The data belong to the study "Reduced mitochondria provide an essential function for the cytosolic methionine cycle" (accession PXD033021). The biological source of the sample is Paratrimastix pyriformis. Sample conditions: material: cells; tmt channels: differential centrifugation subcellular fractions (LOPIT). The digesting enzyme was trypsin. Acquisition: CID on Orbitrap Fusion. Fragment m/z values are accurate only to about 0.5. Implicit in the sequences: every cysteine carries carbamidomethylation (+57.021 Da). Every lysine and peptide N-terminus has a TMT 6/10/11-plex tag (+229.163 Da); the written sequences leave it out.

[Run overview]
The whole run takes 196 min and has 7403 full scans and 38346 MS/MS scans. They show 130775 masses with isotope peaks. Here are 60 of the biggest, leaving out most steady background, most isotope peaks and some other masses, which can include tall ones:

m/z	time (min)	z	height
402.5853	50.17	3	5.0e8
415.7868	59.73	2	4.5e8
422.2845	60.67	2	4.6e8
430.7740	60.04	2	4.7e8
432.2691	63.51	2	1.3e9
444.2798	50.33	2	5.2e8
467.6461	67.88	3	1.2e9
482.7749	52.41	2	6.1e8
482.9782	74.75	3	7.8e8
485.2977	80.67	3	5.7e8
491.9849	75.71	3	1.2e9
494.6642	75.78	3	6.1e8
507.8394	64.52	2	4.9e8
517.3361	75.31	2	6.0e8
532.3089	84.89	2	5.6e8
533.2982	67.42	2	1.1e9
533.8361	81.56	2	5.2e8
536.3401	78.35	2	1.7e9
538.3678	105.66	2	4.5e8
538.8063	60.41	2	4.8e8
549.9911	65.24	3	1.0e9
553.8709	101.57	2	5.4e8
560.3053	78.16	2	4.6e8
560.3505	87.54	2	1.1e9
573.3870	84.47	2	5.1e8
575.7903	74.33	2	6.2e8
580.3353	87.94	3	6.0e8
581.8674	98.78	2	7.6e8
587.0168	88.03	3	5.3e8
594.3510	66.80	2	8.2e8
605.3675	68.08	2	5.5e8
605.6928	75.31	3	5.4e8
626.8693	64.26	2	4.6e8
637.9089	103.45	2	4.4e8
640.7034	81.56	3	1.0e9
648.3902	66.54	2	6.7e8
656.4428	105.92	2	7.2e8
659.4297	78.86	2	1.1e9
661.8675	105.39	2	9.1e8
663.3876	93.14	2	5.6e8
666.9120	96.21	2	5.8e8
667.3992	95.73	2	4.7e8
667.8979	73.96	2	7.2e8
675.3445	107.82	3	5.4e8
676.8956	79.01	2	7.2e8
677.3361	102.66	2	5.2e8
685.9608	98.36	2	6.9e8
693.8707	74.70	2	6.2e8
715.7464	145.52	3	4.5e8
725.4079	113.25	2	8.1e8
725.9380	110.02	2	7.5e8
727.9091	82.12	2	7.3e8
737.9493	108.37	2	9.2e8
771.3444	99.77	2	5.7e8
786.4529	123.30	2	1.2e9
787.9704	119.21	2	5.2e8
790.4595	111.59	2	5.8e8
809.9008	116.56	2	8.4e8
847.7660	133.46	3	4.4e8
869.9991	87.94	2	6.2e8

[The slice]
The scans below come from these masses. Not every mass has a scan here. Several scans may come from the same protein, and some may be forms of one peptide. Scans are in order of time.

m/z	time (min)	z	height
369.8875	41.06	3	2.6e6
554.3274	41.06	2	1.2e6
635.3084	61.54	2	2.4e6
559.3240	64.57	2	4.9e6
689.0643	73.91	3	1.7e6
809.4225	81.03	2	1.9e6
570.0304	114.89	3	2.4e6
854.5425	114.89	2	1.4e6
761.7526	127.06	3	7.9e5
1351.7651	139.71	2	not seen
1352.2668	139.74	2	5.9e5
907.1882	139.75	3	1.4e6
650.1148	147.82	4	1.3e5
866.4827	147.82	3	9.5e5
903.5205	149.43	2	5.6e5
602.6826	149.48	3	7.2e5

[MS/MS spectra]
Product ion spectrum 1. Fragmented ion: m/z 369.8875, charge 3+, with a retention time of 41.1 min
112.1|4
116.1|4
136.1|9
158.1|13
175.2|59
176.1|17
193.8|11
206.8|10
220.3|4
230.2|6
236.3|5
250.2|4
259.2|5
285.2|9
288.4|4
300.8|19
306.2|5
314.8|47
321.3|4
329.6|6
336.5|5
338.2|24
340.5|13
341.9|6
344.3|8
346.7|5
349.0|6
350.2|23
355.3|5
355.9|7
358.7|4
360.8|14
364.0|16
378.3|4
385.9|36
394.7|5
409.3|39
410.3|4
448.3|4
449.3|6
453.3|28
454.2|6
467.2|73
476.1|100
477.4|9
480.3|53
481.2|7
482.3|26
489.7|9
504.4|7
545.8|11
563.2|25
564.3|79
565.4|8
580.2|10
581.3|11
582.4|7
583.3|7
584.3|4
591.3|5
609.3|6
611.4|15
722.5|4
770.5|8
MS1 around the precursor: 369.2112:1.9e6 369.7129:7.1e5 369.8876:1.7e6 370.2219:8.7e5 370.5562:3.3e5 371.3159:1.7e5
Proposed peptide: RLEAAYR (confidence 0.99)
Source protein: Carbohydrate kinase PfkB domain-containing protein (PAPYR_10544, A0ABQ8UBI0)
Assignments: 175.2 = y1; 338.2 = y2; 409.3 = y3; 480.3 = y4; 609.3 = y5; 722.5 = y6; 193.8 = b1^2; 250.2 = b2^2; 314.8 = b3^2; 350.2 = b4^2; 770.5 = b5; 385.9 = b5^2; 467.2 = b6^2; 158.1 = y1-17; 482.3 = b2-17; 611.4 = b3-17; 364.0 = prec-18^3; 136.1 = immonium Y; 410.3 = y3 iso1; 481.2 = y4 iso1

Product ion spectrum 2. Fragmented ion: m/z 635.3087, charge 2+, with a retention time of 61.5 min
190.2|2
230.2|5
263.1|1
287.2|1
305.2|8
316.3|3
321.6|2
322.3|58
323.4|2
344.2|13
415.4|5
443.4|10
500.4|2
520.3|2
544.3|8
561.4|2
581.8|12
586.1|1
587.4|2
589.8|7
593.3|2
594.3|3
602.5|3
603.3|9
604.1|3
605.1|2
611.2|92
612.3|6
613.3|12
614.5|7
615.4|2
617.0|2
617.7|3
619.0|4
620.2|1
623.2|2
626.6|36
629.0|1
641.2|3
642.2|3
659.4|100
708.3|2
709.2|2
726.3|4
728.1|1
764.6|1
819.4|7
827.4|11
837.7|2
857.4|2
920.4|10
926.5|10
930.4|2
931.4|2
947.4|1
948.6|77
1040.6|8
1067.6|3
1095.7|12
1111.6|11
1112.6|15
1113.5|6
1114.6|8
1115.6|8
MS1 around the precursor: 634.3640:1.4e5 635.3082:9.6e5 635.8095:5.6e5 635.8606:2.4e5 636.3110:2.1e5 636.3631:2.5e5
Proposed peptide: NVTDCEFR (confidence 0.99)
Source protein: C-CAP/cofactor C-like domain-containing protein (PAPYR_646, A0ABQ8UW38)
Assignments: 322.3 = y2; 611.2 = y4; 726.3 = y5; 827.4 = y6; 926.5 = y7; 344.2 = b1; 443.4 = b2; 544.3 = b3; 659.4 = b4; 819.4 = b5; 948.6 = b6; 1095.7 = b7; 305.2 = y2-17; 594.3 = y4-17; 641.2 = b4-18; 930.4 = b6-18; 316.3 = a1; 415.4 = a2; 920.4 = a6; 1067.6 = a7; 626.6 = prec-18^2; 612.3 = y4 iso1

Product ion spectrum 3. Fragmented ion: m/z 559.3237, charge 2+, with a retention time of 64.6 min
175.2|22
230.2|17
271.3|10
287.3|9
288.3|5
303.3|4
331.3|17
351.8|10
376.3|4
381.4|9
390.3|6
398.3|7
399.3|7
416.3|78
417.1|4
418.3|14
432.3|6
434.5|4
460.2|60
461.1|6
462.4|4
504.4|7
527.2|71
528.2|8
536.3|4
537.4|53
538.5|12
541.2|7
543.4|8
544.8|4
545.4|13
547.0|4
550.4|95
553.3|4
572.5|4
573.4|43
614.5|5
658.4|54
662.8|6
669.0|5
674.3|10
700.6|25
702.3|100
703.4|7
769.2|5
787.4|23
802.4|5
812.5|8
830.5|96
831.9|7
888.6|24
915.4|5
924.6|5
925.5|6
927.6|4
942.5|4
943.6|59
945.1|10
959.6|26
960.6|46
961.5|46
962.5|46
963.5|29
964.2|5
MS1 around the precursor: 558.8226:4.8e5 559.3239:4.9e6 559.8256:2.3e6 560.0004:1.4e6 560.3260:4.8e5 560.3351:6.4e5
Proposed peptide: TEIEQLR (confidence 0.95)
Source protein: Bifunctional protein FolD (PAPYR_2026, A0ABQ8UQM9)
Assignments: 175.2 = y1; 416.3 = y3; 658.4 = y5; 787.4 = y6; 331.3 = b1; 460.2 = b2; 573.4 = b3; 702.3 = b4; 830.5 = b5; 943.6 = b6; 398.3 = y3-18; 399.3 = y3-17; 812.5 = b5-18; 303.3 = a1; 432.3 = a2; 545.4 = y4 or a3; 550.4 = prec-18^2; 417.1 = y3 iso1; 461.1 = b2 iso1; 703.4 = b4 iso1

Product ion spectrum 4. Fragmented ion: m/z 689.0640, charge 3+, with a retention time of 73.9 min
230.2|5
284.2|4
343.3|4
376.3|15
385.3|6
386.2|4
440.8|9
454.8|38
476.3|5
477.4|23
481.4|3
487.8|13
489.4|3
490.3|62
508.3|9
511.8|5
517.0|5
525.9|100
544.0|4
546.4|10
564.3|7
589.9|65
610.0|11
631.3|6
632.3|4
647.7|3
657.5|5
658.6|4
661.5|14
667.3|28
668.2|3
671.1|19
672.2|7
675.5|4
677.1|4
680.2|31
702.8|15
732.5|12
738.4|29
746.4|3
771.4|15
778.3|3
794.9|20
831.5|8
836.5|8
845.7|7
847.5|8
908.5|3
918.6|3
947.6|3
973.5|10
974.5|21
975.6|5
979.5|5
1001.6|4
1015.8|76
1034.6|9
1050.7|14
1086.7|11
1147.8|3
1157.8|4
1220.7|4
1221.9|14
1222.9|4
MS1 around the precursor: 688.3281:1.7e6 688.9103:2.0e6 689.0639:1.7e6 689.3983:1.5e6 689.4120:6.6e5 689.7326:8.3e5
Proposed peptide: QALTGAHAAPADAALTK (confidence 0.99)
Source protein: Galactokinase (PAPYR_6471, A0ABQ8UHN6)
Assignments: 376.3 = y1; 477.4 = y2; 661.5 = y4; 732.5 = y5; 847.5 = y6; 918.6 = y7; 1015.8 = y8; 508.3 = y8^2; 1086.7 = y9; 544.0 = y9^2; 1157.8 = y10; 546.4 = y15^3; 771.4 = b6; 908.5 = b7; 454.8 = b7^2; 979.5 = b8; 490.3 = b8^2; 1050.7 = b9; 525.9 = b9^2; 1147.8 = b10; 610.0 = b11^2; 667.3 = b12^2; 738.4 = b14^2; 794.9 = b15^2; 481.4 = b8-18^2; 836.5 = b16-18^2; 702.8 = b13^2 or y13-18^2

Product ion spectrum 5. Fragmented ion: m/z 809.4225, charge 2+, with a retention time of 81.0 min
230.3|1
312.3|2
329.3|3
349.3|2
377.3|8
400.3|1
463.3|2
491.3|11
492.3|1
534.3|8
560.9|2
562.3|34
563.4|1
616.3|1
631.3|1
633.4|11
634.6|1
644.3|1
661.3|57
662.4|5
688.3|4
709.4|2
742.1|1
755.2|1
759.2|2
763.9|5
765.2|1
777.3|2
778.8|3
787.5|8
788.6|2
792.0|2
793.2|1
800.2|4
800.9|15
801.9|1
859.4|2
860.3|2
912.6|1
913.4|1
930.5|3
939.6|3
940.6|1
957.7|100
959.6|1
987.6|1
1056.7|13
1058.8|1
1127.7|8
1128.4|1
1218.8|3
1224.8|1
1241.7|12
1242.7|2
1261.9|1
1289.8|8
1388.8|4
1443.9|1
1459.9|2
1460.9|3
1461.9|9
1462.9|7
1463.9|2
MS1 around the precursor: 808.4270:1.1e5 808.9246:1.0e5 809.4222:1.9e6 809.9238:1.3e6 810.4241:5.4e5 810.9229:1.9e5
Proposed peptide: FNAVPTAGACAPGR (confidence 0.99)
Source protein: Galactokinase (PAPYR_6471, A0ABQ8UHN6)
Assignments: 329.3 = y3; 688.3 = y7; 860.3 = y9; 957.7 = y10; 1056.7 = y11; 1127.7 = y12; 1241.7 = y13; 377.3 = b1; 491.3 = b2; 562.3 = b3; 661.3 = b4; 930.5 = b7; 1218.8 = b10; 1289.8 = b11; 939.6 = y10-18; 349.3 = a1; 534.3 = a3; 633.4 = a4; 492.3 = b2 iso1; 563.4 = b3 iso1; 662.4 = b4 iso1; 1242.7 = y13 iso1

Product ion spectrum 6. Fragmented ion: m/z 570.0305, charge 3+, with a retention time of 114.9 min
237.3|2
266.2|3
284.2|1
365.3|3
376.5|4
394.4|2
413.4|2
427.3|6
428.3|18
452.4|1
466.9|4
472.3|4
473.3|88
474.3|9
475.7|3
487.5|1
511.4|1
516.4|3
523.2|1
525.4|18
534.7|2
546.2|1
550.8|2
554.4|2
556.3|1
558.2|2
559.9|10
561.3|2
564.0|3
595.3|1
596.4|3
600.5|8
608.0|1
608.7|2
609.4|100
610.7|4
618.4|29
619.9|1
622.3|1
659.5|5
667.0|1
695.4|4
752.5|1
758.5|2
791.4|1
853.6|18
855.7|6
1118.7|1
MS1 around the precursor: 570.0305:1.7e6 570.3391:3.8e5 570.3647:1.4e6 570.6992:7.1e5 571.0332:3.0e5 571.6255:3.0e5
Proposed peptide: GLPVVGTPVSVPK (confidence 0.99)
Source protein: Carbohydrate kinase PfkB domain-containing protein (PAPYR_10544, A0ABQ8UBI0)
Assignments: 376.5 = y1; 473.3 = y2; 237.3 = y2^2; 659.5 = y4; 855.7 = y6; 428.3 = y6^2; 596.4 = b4; 695.4 = b5; 853.6 = b7; 427.3 = b7^2; 525.4 = b9^2; 618.4 = b11^2; 466.9 = b8-18^2; 516.4 = b9-18^2; 559.9 = b10-18^2; 609.4 = b11-18^2; 474.3 = y2 iso1

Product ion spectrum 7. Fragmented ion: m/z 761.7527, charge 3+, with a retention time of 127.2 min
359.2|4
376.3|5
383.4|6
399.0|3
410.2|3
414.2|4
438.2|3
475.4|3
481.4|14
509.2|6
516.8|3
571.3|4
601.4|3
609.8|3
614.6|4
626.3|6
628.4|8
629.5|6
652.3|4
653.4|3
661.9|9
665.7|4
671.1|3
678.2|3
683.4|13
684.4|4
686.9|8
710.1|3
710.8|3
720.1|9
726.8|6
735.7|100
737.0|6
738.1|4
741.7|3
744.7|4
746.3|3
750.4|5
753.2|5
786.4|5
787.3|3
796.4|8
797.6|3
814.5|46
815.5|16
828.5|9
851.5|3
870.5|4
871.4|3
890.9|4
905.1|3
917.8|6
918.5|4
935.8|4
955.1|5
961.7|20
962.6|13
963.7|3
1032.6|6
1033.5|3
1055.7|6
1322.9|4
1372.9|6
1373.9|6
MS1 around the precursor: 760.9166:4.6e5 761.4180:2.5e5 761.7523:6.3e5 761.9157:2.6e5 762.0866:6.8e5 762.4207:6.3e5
Proposed peptide: LAPATMPPGWAPVHGPWLR (confidence 0.99)
Source protein: Carbohydrate kinase PfkB domain-containing protein (PAPYR_10544, A0ABQ8UBI0)
Assignments: 571.3 = y4; 628.4 = y5; 961.7 = y8; 481.4 = y8^2; 1032.6 = y9; 609.8 = y10^2; 1372.9 = y12; 686.9 = y12^2; 735.7 = y13^2; 851.5 = y15^2; 935.8 = y17^2; 414.2 = b2; 683.4 = b5; 814.5 = b6; 1322.9 = b11; 661.9 = b11^2; 828.5 = b14^2; 796.4 = b6-18; 684.4 = b5 iso1; 815.5 = b6 iso1; 962.6 = y8 iso1; 1033.5 = y9 iso1; 1373.9 = y12 iso1

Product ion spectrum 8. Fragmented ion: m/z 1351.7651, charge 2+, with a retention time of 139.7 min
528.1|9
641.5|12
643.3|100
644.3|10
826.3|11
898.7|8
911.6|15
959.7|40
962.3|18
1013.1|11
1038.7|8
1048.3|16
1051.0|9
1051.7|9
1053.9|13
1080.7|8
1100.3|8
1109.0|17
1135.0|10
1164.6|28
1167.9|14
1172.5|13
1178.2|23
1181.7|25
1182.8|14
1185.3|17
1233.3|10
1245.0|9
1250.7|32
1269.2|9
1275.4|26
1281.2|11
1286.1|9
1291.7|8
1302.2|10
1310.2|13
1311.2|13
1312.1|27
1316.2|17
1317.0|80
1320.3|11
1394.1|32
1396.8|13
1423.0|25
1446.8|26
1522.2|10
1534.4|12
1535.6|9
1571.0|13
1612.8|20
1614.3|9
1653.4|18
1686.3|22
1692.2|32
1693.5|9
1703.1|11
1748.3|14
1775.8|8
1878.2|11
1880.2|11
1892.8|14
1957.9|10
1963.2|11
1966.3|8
Proposed peptide: LNADPAVTGVILQQPMPQQIAIR (confidence 0.90)
Source protein: Bifunctional protein FolD (PAPYR_2026, A0ABQ8UQM9)
Assignments: 1053.9 = y9; 1181.7 = y10; 1423.0 = y12; 1692.2 = y15; 1963.2 = y18; 643.3 = b4; 1167.9 = b10; 1394.1 = b12; 1522.2 = b13; 1878.2 = b16; 1291.7 = y11-18; 1051.7 = b9-17; 644.3 = b4 iso1; 1182.8 = y10 iso1

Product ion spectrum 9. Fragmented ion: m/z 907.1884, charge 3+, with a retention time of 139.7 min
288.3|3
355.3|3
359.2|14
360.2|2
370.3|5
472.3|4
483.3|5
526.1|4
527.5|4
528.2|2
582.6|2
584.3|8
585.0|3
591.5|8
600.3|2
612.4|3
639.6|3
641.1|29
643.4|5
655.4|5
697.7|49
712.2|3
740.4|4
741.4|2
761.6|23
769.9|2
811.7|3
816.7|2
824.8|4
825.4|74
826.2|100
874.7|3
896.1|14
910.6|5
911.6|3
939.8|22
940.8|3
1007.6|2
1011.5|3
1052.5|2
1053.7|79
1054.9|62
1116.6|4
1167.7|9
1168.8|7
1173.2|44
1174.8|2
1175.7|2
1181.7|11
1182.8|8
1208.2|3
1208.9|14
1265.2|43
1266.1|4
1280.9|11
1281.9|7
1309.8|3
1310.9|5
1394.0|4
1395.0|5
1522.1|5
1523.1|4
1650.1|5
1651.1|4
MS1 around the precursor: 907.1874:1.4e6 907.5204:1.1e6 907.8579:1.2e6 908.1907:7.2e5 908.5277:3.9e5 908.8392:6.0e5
Against scan 8, this peptide measures about 17.03 Da heavier. Recurring here: that scan's b4, b10, b12 and b13.
Proposed peptide: LNADPAVTGVILQQPM[Oxidation]PQ[Deamidated]QIAIR (confidence 0.55); or LNADPAVTGVILQQPM[Oxidation]PQQIAIR via the M+1 peak (confidence 0.25); or LNADPAVTGVILQQPM[Oxidation]PQQ[Deamidated]IAIR (confidence 0.05)
Source protein: Bifunctional protein FolD (PAPYR_2026, A0ABQ8UQM9)
Assignments under the best match: 288.3 = y2; 359.2 = y3; 472.3 = y4; 600.3 = y5; 643.4 = b4; 740.4 = b5; 811.7 = b6; 910.6 = b7; 1011.5 = b8; 1167.7 = b10; 584.3 = b10^2; 1280.9 = b11; 641.1 = b11^2; 1394.0 = b12; 697.7 = b12^2; 1522.1 = b13; 761.6 = b13^2; 1650.1 = b14; 825.4 = b14^2; 1052.5 = y9-18; 1053.7 = y9-17; 816.7 = b14-18^2; 360.2 = y3 iso1; 741.4 = b5 iso1; 911.6 = b7 iso1; 1168.8 = b10 iso1; 1281.9 = b11 iso1; 1523.1 = b13 iso1; 1651.1 = b14 iso1

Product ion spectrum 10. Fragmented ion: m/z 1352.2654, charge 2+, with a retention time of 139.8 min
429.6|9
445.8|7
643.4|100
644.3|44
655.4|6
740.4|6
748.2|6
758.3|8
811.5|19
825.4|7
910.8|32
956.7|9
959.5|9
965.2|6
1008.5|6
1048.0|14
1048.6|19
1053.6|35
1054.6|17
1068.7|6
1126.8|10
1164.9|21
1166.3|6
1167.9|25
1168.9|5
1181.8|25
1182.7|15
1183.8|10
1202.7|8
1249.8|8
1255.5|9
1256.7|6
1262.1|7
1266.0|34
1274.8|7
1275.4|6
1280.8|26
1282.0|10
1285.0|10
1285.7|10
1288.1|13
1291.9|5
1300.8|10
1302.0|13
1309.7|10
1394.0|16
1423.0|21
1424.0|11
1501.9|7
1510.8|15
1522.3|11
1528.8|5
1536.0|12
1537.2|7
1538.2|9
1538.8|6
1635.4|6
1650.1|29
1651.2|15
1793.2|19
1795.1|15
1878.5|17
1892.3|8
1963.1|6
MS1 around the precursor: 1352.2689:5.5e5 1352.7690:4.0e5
Proposed peptide: LNADPAVTGVILQQPMPQQIAIR via the M+1 peak (confidence 0.99)
Source protein: Bifunctional protein FolD (PAPYR_2026, A0ABQ8UQM9)
Assignments: 825.4 = y7; 956.7 = y8; 1053.6 = y9; 1181.8 = y10; 1309.7 = y11; 655.4 = y11^2; 1423.0 = y12; 1536.0 = y13; 1793.2 = y16; 1892.3 = y17; 1963.1 = y18; 643.4 = b4; 740.4 = b5; 811.5 = b6; 910.8 = b7; 1068.7 = b9; 1167.9 = b10; 1280.8 = b11; 1394.0 = b12; 1650.1 = b14; 1291.9 = y11-18; 429.6 = a2; 644.3 = b4 iso1; 1054.6 = y9 iso1; 1168.9 = b10 iso1; 1182.7 = y10 iso1; 1282.0 = b11 iso1; 1424.0 = y12 iso1; 1537.2 = y13 iso1; 1651.2 = b14 iso1

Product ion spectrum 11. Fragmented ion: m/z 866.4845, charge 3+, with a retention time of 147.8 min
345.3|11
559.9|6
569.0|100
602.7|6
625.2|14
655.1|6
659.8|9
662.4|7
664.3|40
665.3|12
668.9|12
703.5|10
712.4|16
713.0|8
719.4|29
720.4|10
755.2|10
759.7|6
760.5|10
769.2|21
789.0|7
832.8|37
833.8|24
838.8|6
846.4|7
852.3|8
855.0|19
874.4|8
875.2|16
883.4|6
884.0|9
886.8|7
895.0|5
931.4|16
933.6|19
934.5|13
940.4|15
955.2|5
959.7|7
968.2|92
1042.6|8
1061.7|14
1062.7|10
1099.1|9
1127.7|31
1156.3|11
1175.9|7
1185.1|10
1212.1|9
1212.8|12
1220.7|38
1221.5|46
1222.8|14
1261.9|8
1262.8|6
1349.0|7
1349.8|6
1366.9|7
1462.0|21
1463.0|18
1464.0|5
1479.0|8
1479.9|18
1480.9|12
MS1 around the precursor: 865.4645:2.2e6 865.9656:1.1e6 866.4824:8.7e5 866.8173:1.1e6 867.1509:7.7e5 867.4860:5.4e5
Proposed peptide: DGFDKDLSSLQTIGFLNLR (confidence 0.99)
Source protein: C2 domain-containing protein (PAPYR_10211, A0ABQ8UBG2)
Assignments: 662.4 = y5; 719.4 = y6; 933.6 = y8; 1061.7 = y9; 1261.9 = y11; 1349.0 = y12; 1462.0 = y13; 789.0 = y14^2; 345.3 = b1; 664.3 = b4; 569.0 = b6^2; 668.9 = b8^2; 712.4 = b9^2; 769.2 = b10^2; 883.4 = b12^2; 940.4 = b13^2; 1212.1 = b18^2; 703.5 = b9-18^2; 832.8 = y7 or b11^2; 665.3 = b4 iso1; 720.4 = y6 iso1; 934.5 = y8 iso1; 1062.7 = y9 iso1; 1262.8 = y11 iso1; 1349.8 = y12 iso1; 1463.0 = y13 iso1

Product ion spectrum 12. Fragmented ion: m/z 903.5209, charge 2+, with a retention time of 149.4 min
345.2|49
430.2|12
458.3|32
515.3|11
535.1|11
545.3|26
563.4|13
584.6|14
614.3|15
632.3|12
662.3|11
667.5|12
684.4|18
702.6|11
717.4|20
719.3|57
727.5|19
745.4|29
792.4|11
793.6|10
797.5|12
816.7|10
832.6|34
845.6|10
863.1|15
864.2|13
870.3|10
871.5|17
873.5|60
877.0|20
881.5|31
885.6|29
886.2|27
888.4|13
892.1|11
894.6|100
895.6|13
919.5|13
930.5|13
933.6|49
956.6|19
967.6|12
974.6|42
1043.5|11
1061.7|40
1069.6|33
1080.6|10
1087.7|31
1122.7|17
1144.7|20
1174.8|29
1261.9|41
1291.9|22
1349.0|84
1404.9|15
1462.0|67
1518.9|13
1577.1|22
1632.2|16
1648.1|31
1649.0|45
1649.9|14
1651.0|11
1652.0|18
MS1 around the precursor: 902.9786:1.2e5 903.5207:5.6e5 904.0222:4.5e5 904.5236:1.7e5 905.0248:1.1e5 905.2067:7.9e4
Against scan 11, this peptide measures about 791.40 Da lighter. Recurring here: that scan's b1, y5, y6, y8, y9, y11, y12 and y13.
Proposed peptide: DLSSLQTIGFLNLR (confidence 0.99)
Source protein: C2 domain-containing protein (PAPYR_10211, A0ABQ8UBG2)
Assignments: 515.3 = y4; 662.3 = y5; 719.3 = y6; 832.6 = y7; 933.6 = y8; 1061.7 = y9; 1174.8 = y10; 1261.9 = y11; 1349.0 = y12; 1462.0 = y13; 345.2 = b1; 458.3 = b2; 545.3 = b3; 632.3 = b4; 745.4 = b5; 873.5 = b6; 974.6 = b7; 1087.7 = b8; 1144.7 = b9; 1291.9 = b10; 1404.9 = b11; 1518.9 = b12; 1632.2 = b13; 614.3 = b4-18; 727.5 = b5-18; 956.6 = b7-18; 1069.6 = b8-18; 430.2 = a2; 717.4 = a5; 845.6 = a6; 894.6 = prec-18^2

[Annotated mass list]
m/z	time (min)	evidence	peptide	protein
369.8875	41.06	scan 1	RLEAAYR	Carbohydrate kinase PfkB domain-containing protein (A0ABQ8UBI0)
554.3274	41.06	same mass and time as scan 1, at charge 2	RLEAAYR	Carbohydrate kinase PfkB domain-containing protein (A0ABQ8UBI0)
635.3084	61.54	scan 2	NVTDCEFR	C-CAP/cofactor C-like domain-containing protein (A0ABQ8UW38)
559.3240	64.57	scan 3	TEIEQLR	Bifunctional protein FolD (A0ABQ8UQM9)
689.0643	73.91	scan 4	QALTGAHAAPADAALTK	Galactokinase (A0ABQ8UHN6)
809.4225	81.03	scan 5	FNAVPTAGACAPGR	Galactokinase (A0ABQ8UHN6)
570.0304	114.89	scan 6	GLPVVGTPVSVPK	Carbohydrate kinase PfkB domain-containing protein (A0ABQ8UBI0)
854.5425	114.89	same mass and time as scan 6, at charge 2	GLPVVGTPVSVPK	Carbohydrate kinase PfkB domain-containing protein (A0ABQ8UBI0)
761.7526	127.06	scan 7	LAPATMPPGWAPVHGPWLR	Carbohydrate kinase PfkB domain-containing protein (A0ABQ8UBI0)
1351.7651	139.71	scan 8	LNADPAVTGVILQQPMPQQIAIR	Bifunctional protein FolD (A0ABQ8UQM9)
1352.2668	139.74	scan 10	LNADPAVTGVILQQPMPQQIAIR via the M+1 peak	Bifunctional protein FolD (A0ABQ8UQM9)
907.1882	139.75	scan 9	LNADPAVTGVILQQPM[Oxidation]PQ[Deamidated]QIAIR (uncertain)	Bifunctional protein FolD (A0ABQ8UQM9)
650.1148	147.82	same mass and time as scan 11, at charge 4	DGFDKDLSSLQTIGFLNLR	C2 domain-containing protein (A0ABQ8UBG2)
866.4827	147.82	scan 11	DGFDKDLSSLQTIGFLNLR	C2 domain-containing protein (A0ABQ8UBG2)
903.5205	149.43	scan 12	DLSSLQTIGFLNLR	C2 domain-containing protein (A0ABQ8UBG2)
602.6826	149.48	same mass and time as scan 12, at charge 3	DLSSLQTIGFLNLR	C2 domain-containing protein (A0ABQ8UBG2)

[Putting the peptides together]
- Scans 1, 6 and 7: 3 peptides of Carbohydrate kinase PfkB domain-containing protein (PAPYR_10544, A0ABQ8UBI0). These scans cover residues 248-260, 284-302 and 359-365 of its 551 residues.
- Scans 3, 8, 9 and 10: 2 peptides of Bifunctional protein FolD (PAPYR_2026, A0ABQ8UQM9). These scans cover residues 36-42 and 100-122 of its 300 residues.
- Scans 4 and 5: 2 peptides of Galactokinase (PAPYR_6471, A0ABQ8UHN6). These scans cover residues 16-29 and 310-326 of its 467 residues.
- Scans 11 and 12: 2 peptides of C2 domain-containing protein (PAPYR_10211, A0ABQ8UBG2). These scans cover residues 140-158 of its 244 residues.